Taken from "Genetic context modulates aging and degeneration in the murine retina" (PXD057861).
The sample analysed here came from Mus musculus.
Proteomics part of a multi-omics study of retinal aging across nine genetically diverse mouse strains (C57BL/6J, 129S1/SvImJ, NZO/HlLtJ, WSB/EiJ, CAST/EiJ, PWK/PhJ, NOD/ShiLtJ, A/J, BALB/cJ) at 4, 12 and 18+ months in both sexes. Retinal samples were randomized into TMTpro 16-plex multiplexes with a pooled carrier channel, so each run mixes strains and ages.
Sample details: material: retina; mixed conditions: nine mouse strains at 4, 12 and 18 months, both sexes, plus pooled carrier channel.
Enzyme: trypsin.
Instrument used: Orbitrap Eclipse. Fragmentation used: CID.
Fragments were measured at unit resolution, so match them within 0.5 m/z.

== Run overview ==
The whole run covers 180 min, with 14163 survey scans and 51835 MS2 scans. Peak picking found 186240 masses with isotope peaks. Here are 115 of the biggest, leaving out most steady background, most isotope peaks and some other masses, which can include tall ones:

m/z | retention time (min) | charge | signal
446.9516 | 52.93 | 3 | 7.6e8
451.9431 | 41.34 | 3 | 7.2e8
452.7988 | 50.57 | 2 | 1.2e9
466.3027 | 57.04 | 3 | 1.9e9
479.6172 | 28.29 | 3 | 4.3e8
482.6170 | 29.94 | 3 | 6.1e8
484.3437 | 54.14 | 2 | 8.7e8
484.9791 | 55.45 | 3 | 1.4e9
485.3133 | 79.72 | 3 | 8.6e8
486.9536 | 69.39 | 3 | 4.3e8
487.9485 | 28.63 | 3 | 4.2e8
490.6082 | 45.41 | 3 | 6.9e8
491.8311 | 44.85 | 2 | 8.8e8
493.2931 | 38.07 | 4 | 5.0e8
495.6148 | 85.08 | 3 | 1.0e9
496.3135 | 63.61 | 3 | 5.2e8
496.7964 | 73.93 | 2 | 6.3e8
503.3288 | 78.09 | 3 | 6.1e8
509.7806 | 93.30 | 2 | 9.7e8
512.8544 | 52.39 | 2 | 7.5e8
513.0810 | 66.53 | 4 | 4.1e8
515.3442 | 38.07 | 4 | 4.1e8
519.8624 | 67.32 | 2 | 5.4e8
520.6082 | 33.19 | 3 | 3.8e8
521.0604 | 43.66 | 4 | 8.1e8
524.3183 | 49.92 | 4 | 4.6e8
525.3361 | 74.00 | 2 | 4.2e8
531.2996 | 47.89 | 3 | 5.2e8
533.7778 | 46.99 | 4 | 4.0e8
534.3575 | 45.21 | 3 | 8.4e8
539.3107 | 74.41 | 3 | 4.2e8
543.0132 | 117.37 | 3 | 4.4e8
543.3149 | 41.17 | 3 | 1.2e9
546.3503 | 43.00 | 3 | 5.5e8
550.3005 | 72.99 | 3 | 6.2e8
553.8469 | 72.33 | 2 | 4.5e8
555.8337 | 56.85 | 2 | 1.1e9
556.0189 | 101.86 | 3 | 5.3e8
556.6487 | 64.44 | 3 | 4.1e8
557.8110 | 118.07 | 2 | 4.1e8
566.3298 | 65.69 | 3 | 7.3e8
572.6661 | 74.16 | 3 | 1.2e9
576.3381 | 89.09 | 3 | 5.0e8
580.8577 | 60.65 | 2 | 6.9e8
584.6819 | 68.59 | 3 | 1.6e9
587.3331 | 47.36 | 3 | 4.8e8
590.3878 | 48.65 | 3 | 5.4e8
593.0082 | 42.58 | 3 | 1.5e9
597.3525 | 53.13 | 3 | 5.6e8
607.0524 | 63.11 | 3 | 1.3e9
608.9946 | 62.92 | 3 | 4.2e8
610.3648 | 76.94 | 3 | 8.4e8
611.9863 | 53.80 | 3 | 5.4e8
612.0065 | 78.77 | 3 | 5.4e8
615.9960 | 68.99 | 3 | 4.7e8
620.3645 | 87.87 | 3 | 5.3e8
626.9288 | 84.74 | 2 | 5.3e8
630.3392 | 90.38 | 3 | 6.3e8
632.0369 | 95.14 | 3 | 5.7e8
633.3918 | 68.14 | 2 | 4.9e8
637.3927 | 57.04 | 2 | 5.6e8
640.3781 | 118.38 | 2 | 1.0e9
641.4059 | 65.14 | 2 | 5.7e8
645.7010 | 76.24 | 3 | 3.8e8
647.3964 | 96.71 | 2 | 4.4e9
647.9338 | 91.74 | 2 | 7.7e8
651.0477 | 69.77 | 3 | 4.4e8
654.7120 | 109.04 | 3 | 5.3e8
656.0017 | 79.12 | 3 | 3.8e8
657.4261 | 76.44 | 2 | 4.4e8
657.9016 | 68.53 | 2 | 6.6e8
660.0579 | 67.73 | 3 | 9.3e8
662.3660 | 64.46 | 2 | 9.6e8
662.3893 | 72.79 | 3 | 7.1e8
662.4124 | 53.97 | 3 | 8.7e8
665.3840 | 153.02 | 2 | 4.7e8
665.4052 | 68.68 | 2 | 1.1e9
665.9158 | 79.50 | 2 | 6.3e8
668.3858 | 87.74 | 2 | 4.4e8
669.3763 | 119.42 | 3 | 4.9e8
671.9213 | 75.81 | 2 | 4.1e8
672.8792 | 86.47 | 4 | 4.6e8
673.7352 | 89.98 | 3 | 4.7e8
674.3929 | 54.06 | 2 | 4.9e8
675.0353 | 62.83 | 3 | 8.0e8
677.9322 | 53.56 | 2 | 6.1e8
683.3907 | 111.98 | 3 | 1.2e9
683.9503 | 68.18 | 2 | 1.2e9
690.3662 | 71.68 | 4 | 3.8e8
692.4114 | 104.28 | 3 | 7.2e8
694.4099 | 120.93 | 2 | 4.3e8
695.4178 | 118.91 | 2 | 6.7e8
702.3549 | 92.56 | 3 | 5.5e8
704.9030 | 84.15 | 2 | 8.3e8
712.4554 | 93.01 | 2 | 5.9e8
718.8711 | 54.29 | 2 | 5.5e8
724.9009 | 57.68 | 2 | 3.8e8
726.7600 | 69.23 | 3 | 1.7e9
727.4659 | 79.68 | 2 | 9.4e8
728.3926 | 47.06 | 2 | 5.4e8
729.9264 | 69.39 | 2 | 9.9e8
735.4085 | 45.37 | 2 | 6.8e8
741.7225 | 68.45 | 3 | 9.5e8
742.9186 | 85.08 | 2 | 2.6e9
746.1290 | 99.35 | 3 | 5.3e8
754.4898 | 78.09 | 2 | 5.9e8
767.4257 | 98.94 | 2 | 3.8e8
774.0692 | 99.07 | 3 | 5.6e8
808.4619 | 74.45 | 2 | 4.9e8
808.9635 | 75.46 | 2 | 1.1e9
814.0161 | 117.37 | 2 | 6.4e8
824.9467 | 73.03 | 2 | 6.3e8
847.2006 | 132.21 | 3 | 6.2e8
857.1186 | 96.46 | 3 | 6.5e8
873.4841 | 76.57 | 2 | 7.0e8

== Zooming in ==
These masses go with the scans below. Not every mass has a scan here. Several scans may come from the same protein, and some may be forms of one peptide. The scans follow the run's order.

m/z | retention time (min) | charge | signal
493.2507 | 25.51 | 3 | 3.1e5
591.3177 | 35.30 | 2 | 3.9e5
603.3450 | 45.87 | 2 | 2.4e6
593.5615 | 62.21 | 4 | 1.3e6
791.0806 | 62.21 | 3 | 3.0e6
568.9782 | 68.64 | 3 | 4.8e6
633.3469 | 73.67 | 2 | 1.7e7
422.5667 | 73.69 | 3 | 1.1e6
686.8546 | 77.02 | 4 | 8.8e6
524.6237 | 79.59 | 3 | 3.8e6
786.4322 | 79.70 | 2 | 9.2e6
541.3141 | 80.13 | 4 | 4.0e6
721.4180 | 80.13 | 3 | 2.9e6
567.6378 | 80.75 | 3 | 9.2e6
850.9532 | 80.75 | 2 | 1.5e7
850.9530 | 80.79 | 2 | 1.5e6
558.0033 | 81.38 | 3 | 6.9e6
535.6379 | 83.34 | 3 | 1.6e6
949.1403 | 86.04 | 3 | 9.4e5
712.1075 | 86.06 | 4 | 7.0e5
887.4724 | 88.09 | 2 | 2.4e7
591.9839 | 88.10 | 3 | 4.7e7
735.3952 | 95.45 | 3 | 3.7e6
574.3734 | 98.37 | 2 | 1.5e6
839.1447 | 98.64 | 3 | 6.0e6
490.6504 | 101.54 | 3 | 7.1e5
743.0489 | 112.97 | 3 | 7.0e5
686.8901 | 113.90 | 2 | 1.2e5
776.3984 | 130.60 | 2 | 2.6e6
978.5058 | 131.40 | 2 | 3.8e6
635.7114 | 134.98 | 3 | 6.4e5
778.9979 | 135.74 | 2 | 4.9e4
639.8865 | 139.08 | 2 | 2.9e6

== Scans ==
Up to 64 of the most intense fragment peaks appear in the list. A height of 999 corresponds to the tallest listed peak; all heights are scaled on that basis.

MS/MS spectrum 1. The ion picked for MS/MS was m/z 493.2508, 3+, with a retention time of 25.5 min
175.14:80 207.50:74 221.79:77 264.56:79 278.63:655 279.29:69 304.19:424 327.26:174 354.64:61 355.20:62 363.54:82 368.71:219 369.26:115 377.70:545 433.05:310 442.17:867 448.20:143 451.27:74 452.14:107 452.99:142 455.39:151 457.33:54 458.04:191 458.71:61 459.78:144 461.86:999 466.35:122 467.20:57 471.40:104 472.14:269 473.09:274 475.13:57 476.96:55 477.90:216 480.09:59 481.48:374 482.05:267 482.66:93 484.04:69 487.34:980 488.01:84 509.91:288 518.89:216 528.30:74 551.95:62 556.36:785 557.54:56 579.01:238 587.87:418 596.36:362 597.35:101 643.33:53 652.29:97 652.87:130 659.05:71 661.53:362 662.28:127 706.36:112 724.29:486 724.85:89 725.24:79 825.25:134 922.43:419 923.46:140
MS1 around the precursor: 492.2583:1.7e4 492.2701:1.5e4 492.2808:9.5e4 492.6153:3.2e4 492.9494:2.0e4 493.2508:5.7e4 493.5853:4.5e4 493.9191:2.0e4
Peak assignments: y1 (175.14), b1^2 (221.79), b2^2 (278.63), y2 (304.19), b3^2 (327.26), b4-H2O^2 (368.71), b4^2 (377.70), b5^2 or b1 (442.17), y7^2 (461.86), precursor-H2O^3 (487.34), y8-H2O^2 (509.91), y8^2 (518.89), a2 (528.30), b2 (556.36), b2+i (557.54), b7-H2O^2 (579.01), b7^2 (587.87), y4 (596.36), y4+i (597.35), b8-H2O^2 (643.33), b8^2 (652.29), y5-H2O (706.36), y5 (724.29), y6 (825.25), y7 (922.43), y7+i (923.46)
Peptide: (+304.21)-HNPTQYEER
Conf.: very high, 99%
Other contenders: -
Protein: Integrin-linked kinase-associated serine/threonine phosphatase 2C (Ilkap, Q8R0F6)

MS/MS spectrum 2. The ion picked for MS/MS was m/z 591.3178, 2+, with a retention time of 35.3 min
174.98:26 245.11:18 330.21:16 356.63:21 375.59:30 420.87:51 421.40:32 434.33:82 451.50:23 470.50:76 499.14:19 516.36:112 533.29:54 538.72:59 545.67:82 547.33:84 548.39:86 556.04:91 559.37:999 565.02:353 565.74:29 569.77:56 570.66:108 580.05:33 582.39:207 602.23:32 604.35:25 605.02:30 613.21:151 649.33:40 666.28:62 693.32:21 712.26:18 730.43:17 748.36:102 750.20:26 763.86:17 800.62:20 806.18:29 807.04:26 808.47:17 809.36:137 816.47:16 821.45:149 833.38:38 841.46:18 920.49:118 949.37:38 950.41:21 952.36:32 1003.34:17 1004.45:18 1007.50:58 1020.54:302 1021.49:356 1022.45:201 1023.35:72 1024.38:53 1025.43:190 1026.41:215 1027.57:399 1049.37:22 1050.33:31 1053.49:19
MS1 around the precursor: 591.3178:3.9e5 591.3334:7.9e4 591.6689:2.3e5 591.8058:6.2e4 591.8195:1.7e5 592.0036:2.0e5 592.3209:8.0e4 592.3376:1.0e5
Peak assignments: y1 (174.98), b1 (434.33), b2-NH3 (516.36), b2 (533.29), precursor-H2O^2 (582.39), y6 (649.33), b3 (693.32), y7 (748.36), b4 (750.20), b5 (821.45), b6 (920.49), b7 (1007.50)
Peptide: (+304.21)-EVC(+57.02)GAVSR
Conf.: high, 90%
Other contenders: -
Protein: Hexokinase HKDC1 (Hkdc1, Q91W97)

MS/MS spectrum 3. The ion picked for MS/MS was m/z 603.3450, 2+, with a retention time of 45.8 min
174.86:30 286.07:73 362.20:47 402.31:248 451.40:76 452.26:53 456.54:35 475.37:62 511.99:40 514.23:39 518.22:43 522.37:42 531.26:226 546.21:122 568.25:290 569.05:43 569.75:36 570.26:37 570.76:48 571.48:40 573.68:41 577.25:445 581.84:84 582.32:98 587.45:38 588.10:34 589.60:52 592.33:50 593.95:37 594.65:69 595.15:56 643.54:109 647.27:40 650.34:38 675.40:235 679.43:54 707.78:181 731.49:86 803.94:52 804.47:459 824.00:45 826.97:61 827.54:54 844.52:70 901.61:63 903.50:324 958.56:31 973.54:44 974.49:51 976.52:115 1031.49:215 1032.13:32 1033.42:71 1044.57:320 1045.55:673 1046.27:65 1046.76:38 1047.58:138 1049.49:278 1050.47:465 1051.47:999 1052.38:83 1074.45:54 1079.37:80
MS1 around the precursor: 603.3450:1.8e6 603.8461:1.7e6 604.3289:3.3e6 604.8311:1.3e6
Peak assignments: y2-NH3 (286.07), b1 (362.20), y3 (402.31), b2 (475.37), y4-NH3 (514.23), y4 (531.26), b3 (546.21), b4 (675.40), y6 (731.49), b5 (804.47), y7 (844.52), b6 (903.50), b7 (1031.49)
Peptide: (+304.21)-GLAEEVQR
Conf.: very high, 99%
Other contenders: -
Protein: Alpha-internexin (Ina, P46660)

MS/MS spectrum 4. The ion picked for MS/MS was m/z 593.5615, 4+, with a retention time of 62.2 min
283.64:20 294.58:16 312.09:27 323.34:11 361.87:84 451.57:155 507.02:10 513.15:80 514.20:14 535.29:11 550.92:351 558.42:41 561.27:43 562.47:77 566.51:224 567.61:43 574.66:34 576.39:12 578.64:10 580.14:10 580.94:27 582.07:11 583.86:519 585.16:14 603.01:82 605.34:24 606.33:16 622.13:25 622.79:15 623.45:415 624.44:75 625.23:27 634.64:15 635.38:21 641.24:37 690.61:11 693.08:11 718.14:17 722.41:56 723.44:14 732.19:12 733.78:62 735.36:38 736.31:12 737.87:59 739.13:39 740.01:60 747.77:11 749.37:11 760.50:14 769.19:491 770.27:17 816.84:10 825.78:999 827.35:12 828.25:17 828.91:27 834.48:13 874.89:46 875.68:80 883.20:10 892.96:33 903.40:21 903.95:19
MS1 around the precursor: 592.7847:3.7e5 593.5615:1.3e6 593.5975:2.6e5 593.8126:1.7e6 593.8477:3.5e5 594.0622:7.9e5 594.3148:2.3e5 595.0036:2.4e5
Peak assignments: y4^2 (361.87), y1 (451.57), y2 (566.51), y2+i (567.61), b8-H2O^2 (603.01), y3 (623.45), y3+i (624.44), b3 (635.38), y4 (722.41), y4+i (723.44), b11^2 (769.19), b12^2 (825.78)
Peptide: (+304.21)-C(+57.02)VAYAESHDQALVGDK(+304.21)
Conf.: very high, 99%
Other contenders: -
Protein: 1,4-alpha-glucan-branching enzyme (Gbe1, Q9D6Y9)

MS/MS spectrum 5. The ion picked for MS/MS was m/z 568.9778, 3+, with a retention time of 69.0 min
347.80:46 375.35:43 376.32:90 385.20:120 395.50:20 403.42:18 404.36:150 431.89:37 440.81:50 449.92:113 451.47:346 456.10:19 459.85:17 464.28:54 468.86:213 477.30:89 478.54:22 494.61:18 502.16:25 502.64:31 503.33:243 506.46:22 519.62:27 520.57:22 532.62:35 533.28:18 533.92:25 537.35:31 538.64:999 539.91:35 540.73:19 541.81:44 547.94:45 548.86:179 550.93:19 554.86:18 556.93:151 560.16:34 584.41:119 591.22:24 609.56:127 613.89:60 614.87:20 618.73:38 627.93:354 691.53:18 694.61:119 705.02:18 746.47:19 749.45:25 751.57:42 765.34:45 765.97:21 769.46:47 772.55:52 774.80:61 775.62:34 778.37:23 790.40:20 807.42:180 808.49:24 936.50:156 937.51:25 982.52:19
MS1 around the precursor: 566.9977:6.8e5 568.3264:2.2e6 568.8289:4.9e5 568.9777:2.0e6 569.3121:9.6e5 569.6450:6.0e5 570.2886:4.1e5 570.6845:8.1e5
Peak assignments: y4-H2O^2 (376.32), y4^2 (385.20), b4^2 (404.36), y5^2 (449.92), y1 (451.47), b5^2 (468.86), y6^2 (506.46), y2 (538.64), b6^2 (548.86), b7^2 (584.41), y3 (609.56), b3 (694.61), y4 (769.46), b4 (807.42), b4+i (808.49), b5 (936.50), b5+i (937.51)
Peptide: (+304.21)-M(+15.99)ELLEC(+57.02)ASK(+304.21)
Conf.: very high, 99%
Other contenders: -
Protein: Retinoschisin (Rs1, Q9Z1L4)

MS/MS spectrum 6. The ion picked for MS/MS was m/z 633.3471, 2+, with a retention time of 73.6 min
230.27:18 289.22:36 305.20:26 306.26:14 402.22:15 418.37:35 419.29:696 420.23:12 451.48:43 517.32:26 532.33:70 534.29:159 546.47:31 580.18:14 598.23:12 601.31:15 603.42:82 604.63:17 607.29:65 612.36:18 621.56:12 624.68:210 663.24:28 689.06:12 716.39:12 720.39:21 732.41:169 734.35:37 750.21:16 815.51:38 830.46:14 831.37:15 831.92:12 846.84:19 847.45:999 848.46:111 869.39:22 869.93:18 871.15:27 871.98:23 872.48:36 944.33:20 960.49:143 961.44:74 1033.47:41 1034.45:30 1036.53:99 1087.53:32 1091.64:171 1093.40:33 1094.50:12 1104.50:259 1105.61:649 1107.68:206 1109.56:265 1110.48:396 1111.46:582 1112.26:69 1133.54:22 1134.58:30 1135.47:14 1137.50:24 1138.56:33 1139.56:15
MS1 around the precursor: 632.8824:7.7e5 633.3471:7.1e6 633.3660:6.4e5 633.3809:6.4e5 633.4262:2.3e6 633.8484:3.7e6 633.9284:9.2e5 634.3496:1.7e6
Peak assignments: y2-NH3 (289.22), y3 or b1 (419.29), y4-NH3 (517.32), b2 (532.33), y4 (534.29), b3 (603.42), precursor-H2O^2 (624.68), y5 (663.24), b4 (732.41), y6 (734.35), y7 (847.45), y7+i (848.46), b6 (960.49), b6+i (961.44), b7 (1091.64)
Peptide: (+304.21)-NLAEDIMR
Conf.: very high, 99%
Other contenders: -
Protein: Vimentin (Vim, P20152)

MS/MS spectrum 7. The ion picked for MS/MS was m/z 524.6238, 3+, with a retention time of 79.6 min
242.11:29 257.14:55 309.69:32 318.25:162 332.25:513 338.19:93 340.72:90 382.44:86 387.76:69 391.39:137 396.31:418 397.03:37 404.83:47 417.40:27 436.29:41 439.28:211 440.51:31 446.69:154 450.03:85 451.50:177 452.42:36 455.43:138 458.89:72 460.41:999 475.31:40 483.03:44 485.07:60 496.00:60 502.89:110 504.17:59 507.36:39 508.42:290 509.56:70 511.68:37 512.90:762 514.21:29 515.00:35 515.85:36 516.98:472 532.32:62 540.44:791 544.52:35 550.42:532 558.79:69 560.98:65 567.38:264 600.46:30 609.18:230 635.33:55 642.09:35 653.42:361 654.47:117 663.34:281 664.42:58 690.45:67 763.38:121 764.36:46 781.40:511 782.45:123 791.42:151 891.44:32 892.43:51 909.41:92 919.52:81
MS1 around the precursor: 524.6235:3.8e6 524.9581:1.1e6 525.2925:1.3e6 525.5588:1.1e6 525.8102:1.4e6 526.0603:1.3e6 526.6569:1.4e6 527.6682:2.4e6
Peak assignments: y5-H2O^2 (318.25), b3^2 (332.25), y2 (338.19), y6-H2O^2 (382.44), y6^2 (391.39), b4^2 (396.31), b1 (436.29), y3 (439.28), b5-H2O^2 (451.50), y7^2 (455.43), b5^2 (460.41), y8-H2O^2 (502.89), b6^2 (516.98), b2-H2O (532.32), y4 (540.44), b2 (550.42), b7^2 (567.38), y5 (653.42), y5+i (654.47), b3 (663.34), b3+i (664.42), y6 (781.40), y6+i (782.45), b4 (791.42), y7 (909.41), b5 (919.52)
Peptide: (+304.21)-MNIQQLTTYR
Conf.: very high, 99%
Other contenders: -
Protein: Calretinin (Calb2, Q08331)

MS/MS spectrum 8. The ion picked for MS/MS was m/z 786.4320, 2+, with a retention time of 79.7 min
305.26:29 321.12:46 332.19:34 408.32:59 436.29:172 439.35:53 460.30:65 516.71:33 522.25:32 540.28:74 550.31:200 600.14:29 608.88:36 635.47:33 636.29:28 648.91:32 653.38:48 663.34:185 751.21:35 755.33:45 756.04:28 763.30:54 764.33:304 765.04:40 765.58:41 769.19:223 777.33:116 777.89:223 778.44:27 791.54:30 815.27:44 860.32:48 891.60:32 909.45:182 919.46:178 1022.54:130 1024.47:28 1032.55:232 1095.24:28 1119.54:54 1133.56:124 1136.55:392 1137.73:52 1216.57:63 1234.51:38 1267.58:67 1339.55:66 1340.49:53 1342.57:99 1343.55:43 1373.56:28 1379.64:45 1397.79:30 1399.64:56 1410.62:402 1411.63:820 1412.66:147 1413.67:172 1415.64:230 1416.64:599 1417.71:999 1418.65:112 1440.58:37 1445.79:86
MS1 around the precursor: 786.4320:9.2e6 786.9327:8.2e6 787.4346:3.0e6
The same neutral mass as scan 7, at another charge and at about the same time. Recurring here: scan 7's b2, b3, b4, b5, y3, y4, y5 and y7.
Peak assignments: y2-NH3 (321.12), a1 (408.32), b1 (436.29), y3 (439.35), y4 (540.28), b2 (550.31), y5 (653.38), b3 (663.34), y6-NH3 (764.33), precursor-H2O^2 (777.33), b4 (791.54), y7 (909.45), b5 (919.46), y8 (1022.54), b6 (1032.55), y9-NH3 (1119.54), b7 (1133.56), y9 (1136.55), y9+i (1137.73), b8-H2O (1216.57), b8 (1234.51), b9-H2O (1379.64), b9 (1397.79)
Peptide: (+304.21)-MNIQQLTTYR
Conf.: very high, 99%
Other contenders: -
Protein: Calretinin (Calb2, Q08331)

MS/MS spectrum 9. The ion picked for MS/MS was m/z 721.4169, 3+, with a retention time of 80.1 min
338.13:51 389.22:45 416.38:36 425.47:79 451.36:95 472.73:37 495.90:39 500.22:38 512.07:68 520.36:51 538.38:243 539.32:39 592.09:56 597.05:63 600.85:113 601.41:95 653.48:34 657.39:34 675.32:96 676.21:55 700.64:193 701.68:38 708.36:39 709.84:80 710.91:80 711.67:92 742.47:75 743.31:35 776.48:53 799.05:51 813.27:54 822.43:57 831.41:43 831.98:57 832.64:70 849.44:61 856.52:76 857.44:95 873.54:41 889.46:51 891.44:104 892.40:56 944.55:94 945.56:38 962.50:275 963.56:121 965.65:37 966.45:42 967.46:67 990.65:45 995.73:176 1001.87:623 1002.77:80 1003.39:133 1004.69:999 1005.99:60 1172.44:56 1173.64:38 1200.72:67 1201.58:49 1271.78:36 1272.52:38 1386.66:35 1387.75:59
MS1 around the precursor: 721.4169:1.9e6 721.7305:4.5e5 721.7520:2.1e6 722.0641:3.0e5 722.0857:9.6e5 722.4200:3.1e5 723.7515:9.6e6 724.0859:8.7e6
Peak assignments: y1 (451.36), y6^2 (495.90), y2 (538.38), y2+i (539.32), y8^2 (600.85), y3 (675.32), y3+i (676.21), y10^2 (700.64), y4 (776.48), b5-H2O (831.41), b5 (849.44), b13^2 (856.52), y5-H2O (873.54), y5 (891.44), y5+i (892.40), b6-H2O (944.55), b6 (962.50), b6+i (963.56), y6 (990.65), y8 (1200.72), y8+i (1201.58), b9 (1271.78)
Peptide: (+304.21)-TNLESLPLVDTHSK(+304.21)
Conf.: very high, 99%
Other contenders: -
Protein: Vimentin (Vim, P20152)

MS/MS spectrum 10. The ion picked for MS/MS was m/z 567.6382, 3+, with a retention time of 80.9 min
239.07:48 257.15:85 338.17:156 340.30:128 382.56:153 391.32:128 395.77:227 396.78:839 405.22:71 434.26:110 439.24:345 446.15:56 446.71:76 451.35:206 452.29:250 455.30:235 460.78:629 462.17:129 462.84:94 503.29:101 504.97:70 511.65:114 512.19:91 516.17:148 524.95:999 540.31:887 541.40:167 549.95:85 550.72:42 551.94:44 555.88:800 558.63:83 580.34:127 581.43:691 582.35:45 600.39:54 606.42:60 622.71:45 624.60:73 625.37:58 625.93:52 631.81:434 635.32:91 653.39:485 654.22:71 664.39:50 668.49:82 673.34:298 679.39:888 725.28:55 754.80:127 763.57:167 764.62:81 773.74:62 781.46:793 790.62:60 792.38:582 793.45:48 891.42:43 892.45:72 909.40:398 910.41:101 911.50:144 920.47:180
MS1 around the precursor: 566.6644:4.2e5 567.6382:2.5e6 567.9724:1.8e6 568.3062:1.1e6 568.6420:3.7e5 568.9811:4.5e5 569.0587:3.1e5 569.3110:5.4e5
Against scan 7, this peptide measures about 129.04 Da heavier. The peaks in common include scan 7's y2, y3, y4, y5, y6, y6^2, y7 and y7^2. Shifted by that mass, divided by the ion's charge: that scan's b2 to 679.39 (b3 here), b3 to 792.38 (b4 here), b4 to 920.47 (b5 here), b4^2 to 460.78 (b5^2 here), b5^2 to 524.95 (b6^2 here).
Peak assignments: y2 (338.17), y6^2 (391.32), b1 (434.26), y3 (439.24), y7^2 (455.30), b5^2 (460.78), y8^2 (511.65), b6^2 (524.95), y4 (540.31), y4+i (541.40), b7^2 (581.43), b8^2 (631.81), y5-H2O (635.32), y5 (653.39), y5+i (654.22), b9-H2O^2 (673.34), b3 (679.39), y6 (781.46), b4 (792.38), b4+i (793.45), y7 (909.40), y7+i (910.41), b5 (920.47)
Peptide: (+304.21)-EMNIQQLTTYR
Conf.: very high, 99%
Other contenders: -
Protein: Calretinin (Calb2, Q08331)

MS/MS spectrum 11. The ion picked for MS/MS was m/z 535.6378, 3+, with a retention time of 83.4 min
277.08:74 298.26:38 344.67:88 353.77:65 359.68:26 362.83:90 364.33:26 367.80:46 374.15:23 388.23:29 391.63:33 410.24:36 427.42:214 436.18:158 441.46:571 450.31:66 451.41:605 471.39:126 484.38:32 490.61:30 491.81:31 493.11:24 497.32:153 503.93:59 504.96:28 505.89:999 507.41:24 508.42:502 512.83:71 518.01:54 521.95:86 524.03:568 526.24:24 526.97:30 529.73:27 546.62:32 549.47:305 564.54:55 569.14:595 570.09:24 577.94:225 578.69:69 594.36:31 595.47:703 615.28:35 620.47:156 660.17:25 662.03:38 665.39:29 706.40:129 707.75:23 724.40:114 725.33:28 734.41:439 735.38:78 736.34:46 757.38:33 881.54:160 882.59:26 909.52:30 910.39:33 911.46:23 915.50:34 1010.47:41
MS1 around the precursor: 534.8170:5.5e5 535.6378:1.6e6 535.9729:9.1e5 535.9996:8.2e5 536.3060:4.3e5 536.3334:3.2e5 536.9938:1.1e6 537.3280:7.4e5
Peak assignments: y4^2 (362.83), b4^2 (367.80), y5-H2O^2 (427.42), y5^2 or b1 (436.18), b5^2 (441.46), y1 (451.41), b6^2 (505.89), y2 (508.42), b7^2 or b2 (549.47), b8-H2O^2 (569.14), b8^2 (577.94), y3 (595.47), b3 (620.47), y4 (724.40), y4+i (725.33), b4 (734.41), b4+i (735.38), b5 (881.54), b5+i (882.59)
Peptide: (+304.21)-MLANFESGK(+304.21)
Conf.: very high, 99%
Other contenders: -
Protein: Probable ATP-dependent RNA helicase DDX23 (Ddx23, D3Z0M9)

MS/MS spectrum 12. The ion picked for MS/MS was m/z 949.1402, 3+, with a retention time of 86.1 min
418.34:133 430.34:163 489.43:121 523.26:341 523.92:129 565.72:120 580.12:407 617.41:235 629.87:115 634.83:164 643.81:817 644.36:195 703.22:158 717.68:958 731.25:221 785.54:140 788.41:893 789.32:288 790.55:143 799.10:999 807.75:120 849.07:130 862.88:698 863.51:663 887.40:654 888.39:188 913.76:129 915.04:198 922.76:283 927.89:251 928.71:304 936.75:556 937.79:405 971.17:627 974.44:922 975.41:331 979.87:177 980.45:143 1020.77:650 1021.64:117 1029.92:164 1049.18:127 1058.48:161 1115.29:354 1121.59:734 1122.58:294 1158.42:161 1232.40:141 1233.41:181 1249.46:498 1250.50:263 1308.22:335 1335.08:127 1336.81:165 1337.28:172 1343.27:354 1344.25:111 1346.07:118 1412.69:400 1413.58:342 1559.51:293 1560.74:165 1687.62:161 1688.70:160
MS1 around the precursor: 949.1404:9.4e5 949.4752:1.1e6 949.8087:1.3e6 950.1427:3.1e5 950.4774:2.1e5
Peak assignments: b1 (418.34), b2 or y4 (489.43), b7^2 (523.26), b8^2 (580.12), y5 (617.41), b9^2 (643.81), b10^2 (717.68), y6 (731.25), y7 (788.41), y7+i (789.32), b11^2 (799.10), b12^2 (862.88), y8 or b5 (887.40), b13^2 (936.75), b14-H2O^2 or y17-H2O^2 (971.17), y9 (974.44), y9+i (975.41), y17^2 or b14^2 (979.87), b15^2 (1029.92), b16^2 (1058.48), b17^2 (1115.29), y10 (1121.59), y10+i (1122.58), b8 (1158.42), y11 (1249.46), y11+i (1250.50), y12 (1412.69), y12+i (1413.58), y13 (1559.51), y14 (1687.62), y14+i (1688.70)
Peptide: (+304.21)-LAC(+57.02)THTGIQFYQFSVGNQQEGR
Conf.: very high, 99%
Other contenders: -
Protein: WD repeat-containing protein 7 (Wdr7, Q920I9)

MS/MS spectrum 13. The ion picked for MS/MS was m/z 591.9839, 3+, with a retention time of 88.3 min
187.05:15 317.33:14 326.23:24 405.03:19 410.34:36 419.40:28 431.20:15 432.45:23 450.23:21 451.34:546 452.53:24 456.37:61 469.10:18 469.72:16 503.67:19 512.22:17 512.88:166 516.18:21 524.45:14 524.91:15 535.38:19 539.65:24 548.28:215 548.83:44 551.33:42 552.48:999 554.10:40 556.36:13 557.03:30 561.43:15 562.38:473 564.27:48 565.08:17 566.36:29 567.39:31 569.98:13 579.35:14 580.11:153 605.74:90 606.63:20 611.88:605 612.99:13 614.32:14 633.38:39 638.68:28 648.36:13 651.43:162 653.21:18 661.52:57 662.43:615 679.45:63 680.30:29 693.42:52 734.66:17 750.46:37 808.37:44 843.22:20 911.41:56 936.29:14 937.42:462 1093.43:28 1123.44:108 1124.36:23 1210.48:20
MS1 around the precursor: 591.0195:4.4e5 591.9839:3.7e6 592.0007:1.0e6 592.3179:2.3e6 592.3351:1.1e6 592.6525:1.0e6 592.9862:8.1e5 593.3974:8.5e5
Peak assignments: y3^2 (326.23), y4-H2O^2 (410.34), y4^2 (419.40), y1 (451.34), y1+i (452.53), y2 (552.48), b6^2 (562.38), b2 (580.11), b7^2 (611.88), y3-H2O (633.38), y3 (651.43), b8^2 (662.43), b3 (693.42), b4 (808.37), b5 (937.42), b6 (1123.44), b6+i (1124.36)
Peptide: (+304.21)-C(+57.02)DIDEWVTK(+304.21)
Conf.: very high, 99%
Other contenders: -
Protein: Retinoschisin (Rs1, Q9Z1L4)

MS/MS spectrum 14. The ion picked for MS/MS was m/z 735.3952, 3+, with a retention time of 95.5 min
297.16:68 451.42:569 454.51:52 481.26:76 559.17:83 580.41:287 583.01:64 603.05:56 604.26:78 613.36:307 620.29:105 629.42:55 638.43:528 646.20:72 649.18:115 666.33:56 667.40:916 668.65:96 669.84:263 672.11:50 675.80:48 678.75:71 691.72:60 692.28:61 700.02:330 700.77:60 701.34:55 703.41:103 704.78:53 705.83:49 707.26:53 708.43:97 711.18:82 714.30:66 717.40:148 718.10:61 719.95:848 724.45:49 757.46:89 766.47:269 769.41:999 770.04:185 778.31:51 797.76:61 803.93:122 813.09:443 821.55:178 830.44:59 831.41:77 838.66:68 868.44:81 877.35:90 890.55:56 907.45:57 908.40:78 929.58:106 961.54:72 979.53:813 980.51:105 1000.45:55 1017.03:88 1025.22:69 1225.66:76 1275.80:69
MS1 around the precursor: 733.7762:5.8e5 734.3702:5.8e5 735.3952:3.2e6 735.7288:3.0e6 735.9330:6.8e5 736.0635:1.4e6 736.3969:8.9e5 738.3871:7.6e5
Peak assignments: y1 (451.42), y2 (580.41), b8^2 (603.05), y8^2 (613.36), b9-H2O^2 (629.42), b9^2 (638.43), y9^2 (649.18), y3 (667.40), b3 (708.43), b10-H2O^2 (711.18), b10^2 (719.95), y4 (766.47), b11^2 (769.41), b12-H2O^2 (803.93), b12^2 (813.09), b4 (821.55), b13-H2O^2 (868.44), b13^2 (877.35), b5-H2O (890.55), b5 (908.40), y5 (929.58), b6-H2O (961.54), b6 (979.53), b6+i (980.51), y8 (1225.66), b9 (1275.80)
Peptide: (+304.21)-C(+57.02)GWLSAPQAYVSEK(+304.21)
Conf.: very high, 99%
Other contenders: -
Protein: 1,4-alpha-glucan-branching enzyme (Gbe1, Q9D6Y9)

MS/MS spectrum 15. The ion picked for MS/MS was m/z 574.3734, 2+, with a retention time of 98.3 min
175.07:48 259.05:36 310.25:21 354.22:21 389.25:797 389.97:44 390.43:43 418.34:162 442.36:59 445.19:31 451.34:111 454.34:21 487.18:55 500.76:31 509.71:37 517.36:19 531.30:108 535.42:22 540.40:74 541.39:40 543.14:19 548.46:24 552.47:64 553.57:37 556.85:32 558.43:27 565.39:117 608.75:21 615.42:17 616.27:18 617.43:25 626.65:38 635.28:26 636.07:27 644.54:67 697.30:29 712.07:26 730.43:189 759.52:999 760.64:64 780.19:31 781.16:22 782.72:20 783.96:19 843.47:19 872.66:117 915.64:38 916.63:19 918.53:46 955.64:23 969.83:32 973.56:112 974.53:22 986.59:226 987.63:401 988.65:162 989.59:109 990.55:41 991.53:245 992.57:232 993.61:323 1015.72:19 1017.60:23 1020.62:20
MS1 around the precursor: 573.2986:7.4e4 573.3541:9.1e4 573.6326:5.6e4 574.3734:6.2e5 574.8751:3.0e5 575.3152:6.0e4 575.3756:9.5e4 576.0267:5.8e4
Peak assignments: y1 (175.07), y2-NH3 (259.05), y3 (389.25), b1 (418.34), y4-NH3 (487.18), b2 (531.30), precursor-H2O^2 (565.39), y5 (617.43), b3 (644.54), y6 (730.43), b4 (759.52), b4+i (760.64), b5 (872.66), b6-H2O (955.64), b6 (973.56), b6+i (974.53)
Peptide: (+304.21)-ILIDLTR
Conf.: very high, 98%
Other contenders: -
Protein: Hexokinase HKDC1 (Hkdc1, Q91W97)

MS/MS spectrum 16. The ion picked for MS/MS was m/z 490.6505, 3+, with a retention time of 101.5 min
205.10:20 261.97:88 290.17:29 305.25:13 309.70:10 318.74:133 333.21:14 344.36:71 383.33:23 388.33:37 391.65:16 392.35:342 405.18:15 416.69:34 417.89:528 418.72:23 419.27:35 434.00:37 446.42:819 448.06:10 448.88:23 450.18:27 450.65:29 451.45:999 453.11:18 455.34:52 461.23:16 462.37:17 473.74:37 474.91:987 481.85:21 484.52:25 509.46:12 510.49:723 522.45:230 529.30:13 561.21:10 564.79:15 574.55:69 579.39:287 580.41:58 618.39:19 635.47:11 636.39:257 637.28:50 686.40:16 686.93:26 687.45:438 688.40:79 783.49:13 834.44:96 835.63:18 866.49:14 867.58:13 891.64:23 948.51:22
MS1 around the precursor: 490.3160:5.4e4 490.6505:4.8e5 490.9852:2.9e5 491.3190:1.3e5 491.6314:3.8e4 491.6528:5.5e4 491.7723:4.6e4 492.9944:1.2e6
Peak assignments: y2^2 (261.97), y3^2 (290.17), y4^2 (318.74), b4^2 (344.36), y5^2 (392.35), b5^2 (417.89), b6^2 (446.42), y6^2 (448.88), y1 (451.45), b7^2 (474.91), b8^2 (510.49), y2 (522.45), b3 (574.55), y3 (579.39), y3+i (580.41), y4 (636.39), y4+i (637.28), b4 (687.45), b4+i (688.40), b5 (834.44), b5+i (835.63), b6 (891.64), b7 (948.51)
Peptide: (+304.21)-VGLLFGGAK(+304.21)
Conf.: very high, 99%
Other contenders: -
Protein: Hexokinase HKDC1 (Hkdc1, Q91W97)

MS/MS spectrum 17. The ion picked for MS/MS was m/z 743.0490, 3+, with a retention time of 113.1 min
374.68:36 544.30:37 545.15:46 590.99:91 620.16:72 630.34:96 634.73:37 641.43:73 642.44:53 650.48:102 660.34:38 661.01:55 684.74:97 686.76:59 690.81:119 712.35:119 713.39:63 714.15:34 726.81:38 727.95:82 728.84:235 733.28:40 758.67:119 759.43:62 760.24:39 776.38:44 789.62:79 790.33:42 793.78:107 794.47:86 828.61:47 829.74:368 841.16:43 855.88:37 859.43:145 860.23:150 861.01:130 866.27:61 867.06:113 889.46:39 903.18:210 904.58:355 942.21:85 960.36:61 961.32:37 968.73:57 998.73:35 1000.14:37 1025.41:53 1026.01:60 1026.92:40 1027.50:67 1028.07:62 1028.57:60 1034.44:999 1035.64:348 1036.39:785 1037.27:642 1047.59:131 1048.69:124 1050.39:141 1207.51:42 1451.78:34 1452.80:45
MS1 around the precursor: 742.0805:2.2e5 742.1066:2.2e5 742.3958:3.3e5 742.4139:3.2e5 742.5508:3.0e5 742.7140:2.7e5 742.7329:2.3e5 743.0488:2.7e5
Peak assignments: b7^2 (590.99), y5 (641.43), b3-NH3 (660.34), b9^2 (684.74), y6 (712.35), y6+i (713.39), b10^2 (758.67), b4 (776.38), b11^2 (793.78), b12^2 (829.74), y7 (859.43), b13^2 (903.18), y15^2 (904.58), y8 (960.36), y8+i (961.32), y9 (1047.59), y10 (1207.51), y12 (1451.78)
Peptide: (+304.21)-DRTVPFC(+57.02)STFAAFFTR
Conf.: very high, 99%
Other contenders: -
Protein: Transketolase (Tkt, P40142)

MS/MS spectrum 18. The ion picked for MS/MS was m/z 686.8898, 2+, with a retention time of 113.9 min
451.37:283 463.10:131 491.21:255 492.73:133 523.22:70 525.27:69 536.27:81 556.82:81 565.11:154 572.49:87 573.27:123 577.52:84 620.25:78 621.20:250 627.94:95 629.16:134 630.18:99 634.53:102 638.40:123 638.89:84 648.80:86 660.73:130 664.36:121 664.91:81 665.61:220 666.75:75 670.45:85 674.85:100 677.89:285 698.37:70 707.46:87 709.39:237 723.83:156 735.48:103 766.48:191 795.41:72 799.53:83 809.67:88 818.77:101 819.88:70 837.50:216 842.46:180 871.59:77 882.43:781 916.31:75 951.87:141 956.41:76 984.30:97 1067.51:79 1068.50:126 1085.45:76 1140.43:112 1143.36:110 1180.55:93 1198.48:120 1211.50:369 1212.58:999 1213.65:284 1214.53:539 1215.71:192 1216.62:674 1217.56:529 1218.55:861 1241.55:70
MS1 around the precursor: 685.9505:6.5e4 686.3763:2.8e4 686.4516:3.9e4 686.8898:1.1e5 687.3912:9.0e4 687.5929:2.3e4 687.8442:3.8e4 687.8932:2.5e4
Peak assignments: b1 (491.21), y4 (536.27), b2-H2O (620.25), b2 (638.40), y6 (664.36), precursor-H2O^2 (677.89), b3 (709.39), y7 (735.48), b4 (766.48), b5 (837.50), y8 (882.43), a6 (956.41), b7-H2O (1067.51), b7 (1085.45), b8-H2O (1180.55), b8 (1198.48)
Peptide: (+304.21)-WFAGAFTLR
Conf.: very high, 99%
Other contenders: -
Protein: Gamma-tubulin complex component 2 (Tubgcp2, Q921G8)

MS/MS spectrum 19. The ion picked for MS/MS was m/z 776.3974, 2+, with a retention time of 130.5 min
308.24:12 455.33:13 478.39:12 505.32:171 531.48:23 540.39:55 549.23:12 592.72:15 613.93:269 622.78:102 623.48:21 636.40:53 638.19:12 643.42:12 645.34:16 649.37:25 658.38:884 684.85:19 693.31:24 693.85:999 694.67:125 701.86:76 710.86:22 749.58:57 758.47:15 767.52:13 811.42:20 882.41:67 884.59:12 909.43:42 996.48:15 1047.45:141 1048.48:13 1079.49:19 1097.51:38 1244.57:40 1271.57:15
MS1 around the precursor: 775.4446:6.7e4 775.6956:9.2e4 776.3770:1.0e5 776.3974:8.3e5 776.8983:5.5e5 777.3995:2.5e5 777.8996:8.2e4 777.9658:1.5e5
Peak assignments: b2 (505.32), b4 (749.58), b5 (909.43), b6 (996.48), y9 (1047.45), y9+i (1048.48), b7-H2O (1079.49), b7 (1097.51), b8 (1244.57)
Peptide: (+304.21)-TVPFC(+57.02)STFAAF
Conf.: high, 90%
Other contenders: -
Protein: Transketolase (Tkt, P40142)

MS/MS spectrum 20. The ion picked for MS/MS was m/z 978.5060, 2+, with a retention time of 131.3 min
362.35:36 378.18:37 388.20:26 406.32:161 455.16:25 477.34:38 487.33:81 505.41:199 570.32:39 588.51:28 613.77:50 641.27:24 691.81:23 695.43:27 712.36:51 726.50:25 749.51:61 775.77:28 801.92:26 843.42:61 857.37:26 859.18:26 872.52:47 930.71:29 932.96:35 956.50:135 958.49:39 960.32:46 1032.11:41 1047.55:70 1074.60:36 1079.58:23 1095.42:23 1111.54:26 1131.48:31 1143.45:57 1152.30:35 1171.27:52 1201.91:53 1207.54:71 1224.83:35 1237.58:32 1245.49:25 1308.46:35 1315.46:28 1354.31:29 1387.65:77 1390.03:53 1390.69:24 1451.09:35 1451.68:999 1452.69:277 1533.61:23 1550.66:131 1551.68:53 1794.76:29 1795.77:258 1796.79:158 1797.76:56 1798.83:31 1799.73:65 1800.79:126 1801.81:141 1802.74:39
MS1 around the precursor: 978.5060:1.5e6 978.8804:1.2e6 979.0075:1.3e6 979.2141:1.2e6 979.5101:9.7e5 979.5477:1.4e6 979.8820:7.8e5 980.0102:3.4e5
Compared with scan 17, the neutral mass is about 271.13 Da lighter. The peaks in common include that scan's y5, y6, y9, y10 and y12. Shifted by that mass: scan 17's b4 to 505.41 (b2 here).
Peak assignments: b1 (406.32), a2 (477.34), b2-H2O (487.33), b2 (505.41), y4 (570.32), y5 (641.27), y6-NH3 (695.43), y6 (712.36), y12^2 (726.50), b4 (749.51), y9 (1047.55), b7-H2O (1079.58), y10 (1207.54), y12 (1451.68), y12+i (1452.69), y13 (1550.66), y13+i (1551.68)
Peptide: (+304.21)-TVPFC(+57.02)STFAAFFTR
Conf.: very high, 99%
Other contenders: -
Protein: Transketolase (Tkt, P40142)

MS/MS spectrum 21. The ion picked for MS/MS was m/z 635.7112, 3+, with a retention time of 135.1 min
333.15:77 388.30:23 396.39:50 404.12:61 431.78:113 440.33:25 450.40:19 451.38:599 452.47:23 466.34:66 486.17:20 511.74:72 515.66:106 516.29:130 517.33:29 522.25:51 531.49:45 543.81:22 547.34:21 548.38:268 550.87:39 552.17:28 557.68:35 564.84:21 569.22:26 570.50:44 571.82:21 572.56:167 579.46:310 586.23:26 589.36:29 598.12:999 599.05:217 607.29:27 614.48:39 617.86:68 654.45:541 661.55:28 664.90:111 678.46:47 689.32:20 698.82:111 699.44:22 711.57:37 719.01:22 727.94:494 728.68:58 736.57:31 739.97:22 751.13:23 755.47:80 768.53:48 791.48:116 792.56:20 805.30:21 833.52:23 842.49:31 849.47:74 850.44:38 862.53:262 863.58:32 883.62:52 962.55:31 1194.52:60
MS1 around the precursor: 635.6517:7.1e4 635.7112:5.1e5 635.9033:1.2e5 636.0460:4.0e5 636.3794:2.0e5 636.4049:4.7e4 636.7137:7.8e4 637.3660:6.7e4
Peak assignments: b5^2 (431.78), y1 (451.38), y1+i (452.47), y6^2 (522.25), b2-H2O (547.34), b8^2 or y2 (598.12), y8^2 (614.48), b9^2 (654.45), b3 (678.46), y3 (711.57), y4 (768.53), b4 (791.48), b4+i (792.56), b5 (862.53), b5+i (863.58), y5 (883.62), b8 (1194.52)
Peptide: (+304.21)-FILLAC(+57.02)DGLFK(+304.21)
Conf.: very high, 99%
Other contenders: -
Protein: Integrin-linked kinase-associated serine/threonine phosphatase 2C (Ilkap, Q8R0F6)

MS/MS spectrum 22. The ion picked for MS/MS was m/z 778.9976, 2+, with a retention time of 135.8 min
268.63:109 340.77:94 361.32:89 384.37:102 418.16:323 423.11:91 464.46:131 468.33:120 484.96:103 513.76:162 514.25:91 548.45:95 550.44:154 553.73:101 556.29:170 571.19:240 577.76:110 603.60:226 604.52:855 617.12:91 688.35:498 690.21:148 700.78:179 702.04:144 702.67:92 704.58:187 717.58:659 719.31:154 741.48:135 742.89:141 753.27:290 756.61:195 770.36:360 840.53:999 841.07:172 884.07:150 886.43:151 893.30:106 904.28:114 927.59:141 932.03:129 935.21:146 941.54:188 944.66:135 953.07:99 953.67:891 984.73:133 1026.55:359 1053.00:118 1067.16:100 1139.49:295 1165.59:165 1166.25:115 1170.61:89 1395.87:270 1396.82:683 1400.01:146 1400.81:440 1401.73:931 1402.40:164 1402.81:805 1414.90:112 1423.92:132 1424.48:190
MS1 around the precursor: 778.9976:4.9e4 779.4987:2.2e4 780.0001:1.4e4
Peak assignments: y3 (418.16), y4-NH3 (514.25), b3 (604.52), b4 (717.58), precursor-H2O^2 (770.36), y7 (840.53), b6 (927.59), y8 (953.67), b7 (1026.55), y10 (1165.59)
Peptide: (+304.21)-SLVLPIVLWGR
Conf.: very high, 99%
Other contenders: -
Protein: WD repeat-containing protein 7 (Wdr7, Q920I9)

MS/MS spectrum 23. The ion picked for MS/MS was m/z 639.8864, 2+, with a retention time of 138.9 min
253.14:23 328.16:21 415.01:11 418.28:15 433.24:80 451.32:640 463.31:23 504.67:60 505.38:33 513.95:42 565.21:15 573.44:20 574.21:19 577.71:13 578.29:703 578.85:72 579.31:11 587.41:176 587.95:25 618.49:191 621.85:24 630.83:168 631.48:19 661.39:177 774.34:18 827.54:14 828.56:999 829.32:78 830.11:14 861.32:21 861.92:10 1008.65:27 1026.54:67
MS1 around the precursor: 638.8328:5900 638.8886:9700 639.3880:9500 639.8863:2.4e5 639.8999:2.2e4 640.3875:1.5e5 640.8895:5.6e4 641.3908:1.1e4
Peak assignments: y2 (253.14), y4-H2O (433.24), y4 (451.32), b2 (505.38), b3 (618.49), precursor-H2O^2 (630.83), y6 (661.39), b5 (828.56), y8 (861.32), b7-H2O (1008.65), b7 (1026.54)
Peptide: (+304.21)-ISLPLPTFS
Conf.: very high, 99%
Other contenders: -
Protein: Vimentin (Vim, P20152)

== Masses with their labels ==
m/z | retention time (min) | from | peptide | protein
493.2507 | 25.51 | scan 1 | (+304.21)-HNPTQYEER | Ilkap
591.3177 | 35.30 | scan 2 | (+304.21)-EVC(+57.02)GAVSR | Hkdc1
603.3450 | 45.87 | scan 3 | (+304.21)-GLAEEVQR | Ina
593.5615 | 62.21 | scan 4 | (+304.21)-C(+57.02)VAYAESHDQALVGDK(+304.21) | Gbe1
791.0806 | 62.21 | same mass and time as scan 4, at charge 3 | (+304.21)-C(+57.02)VAYAESHDQALVGDK(+304.21) | Gbe1
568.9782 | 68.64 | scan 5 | (+304.21)-M(+15.99)ELLEC(+57.02)ASK(+304.21) | Rs1
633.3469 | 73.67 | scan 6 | (+304.21)-NLAEDIMR | Vim
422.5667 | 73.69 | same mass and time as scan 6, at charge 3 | (+304.21)-NLAEDIMR | Vim
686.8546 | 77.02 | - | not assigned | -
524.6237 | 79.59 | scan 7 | (+304.21)-MNIQQLTTYR | Calb2
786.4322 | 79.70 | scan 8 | (+304.21)-MNIQQLTTYR | Calb2
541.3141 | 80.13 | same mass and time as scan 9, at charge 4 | (+304.21)-TNLESLPLVDTHSK(+304.21) | Vim
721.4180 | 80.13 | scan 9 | (+304.21)-TNLESLPLVDTHSK(+304.21) | Vim
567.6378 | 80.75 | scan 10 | (+304.21)-EMNIQQLTTYR | Calb2
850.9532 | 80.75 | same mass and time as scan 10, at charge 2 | (+304.21)-EMNIQQLTTYR | Calb2
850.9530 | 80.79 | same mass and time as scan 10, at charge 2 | (+304.21)-EMNIQQLTTYR | Calb2
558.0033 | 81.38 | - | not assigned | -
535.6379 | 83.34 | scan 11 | (+304.21)-MLANFESGK(+304.21) | Ddx23
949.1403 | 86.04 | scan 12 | (+304.21)-LAC(+57.02)THTGIQFYQFSVGNQQEGR | Wdr7
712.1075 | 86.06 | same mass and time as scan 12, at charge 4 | (+304.21)-LAC(+57.02)THTGIQFYQFSVGNQQEGR | Wdr7
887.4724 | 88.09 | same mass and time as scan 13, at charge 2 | (+304.21)-C(+57.02)DIDEWVTK(+304.21) | Rs1
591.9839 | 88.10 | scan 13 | (+304.21)-C(+57.02)DIDEWVTK(+304.21) | Rs1
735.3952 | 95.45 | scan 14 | (+304.21)-C(+57.02)GWLSAPQAYVSEK(+304.21) | Gbe1
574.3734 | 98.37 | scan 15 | (+304.21)-ILIDLTR | Hkdc1
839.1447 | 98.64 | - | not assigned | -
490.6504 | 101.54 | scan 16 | (+304.21)-VGLLFGGAK(+304.21) | Hkdc1
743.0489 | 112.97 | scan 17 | (+304.21)-DRTVPFC(+57.02)STFAAFFTR | Tkt
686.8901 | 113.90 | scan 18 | (+304.21)-WFAGAFTLR | Tubgcp2
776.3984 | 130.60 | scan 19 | (+304.21)-TVPFC(+57.02)STFAAF | Tkt
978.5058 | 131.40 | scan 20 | (+304.21)-TVPFC(+57.02)STFAAFFTR | Tkt
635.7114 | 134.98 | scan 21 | (+304.21)-FILLAC(+57.02)DGLFK(+304.21) | Ilkap
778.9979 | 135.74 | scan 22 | (+304.21)-SLVLPIVLWGR | Wdr7
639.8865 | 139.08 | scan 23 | (+304.21)-ISLPLPTFS | Vim

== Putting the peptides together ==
- Scans 1 and 21: 2 peptides of Integrin-linked kinase-associated serine/threonine phosphatase 2C (Ilkap, Q8R0F6). These scans cover residues 260-268 and 320-330 of its 392 residues.
- Scans 2, 15 and 16: 3 peptides of Hexokinase HKDC1 (Hkdc1, Q91W97). These scans cover residues 316-324, 754-760 and 818-825 of its 915 residues.
- Scans 4 and 14: 2 peptides of 1,4-alpha-glucan-branching enzyme (Gbe1, Q9D6Y9). These scans cover residues 473-488 and 594-607 of its 702 residues.
- Scans 5 and 13: 2 peptides of Retinoschisin (Rs1, Q9Z1L4). These scans cover residues 142-150 and 214-222 of its 224 residues.
- Scans 6, 9 and 23: 3 peptides of Vimentin (Vim, P20152). These scans cover residues 177-184, 411-419 and 426-439 of its 466 residues.
- Scans 7, 8 and 10: 2 peptides of Calretinin (Calb2, Q08331). These scans cover residues 234-244 of its 271 residues.
- Scans 12 and 22: 2 peptides of WD repeat-containing protein 7 (Wdr7, Q920I9). These scans cover residues 5-15 and 107-128 of its 1489 residues.
- Scans 17, 19 and 20: 3 peptides of Transketolase (Tkt, P40142). These scans cover residues 380-395 of its 623 residues.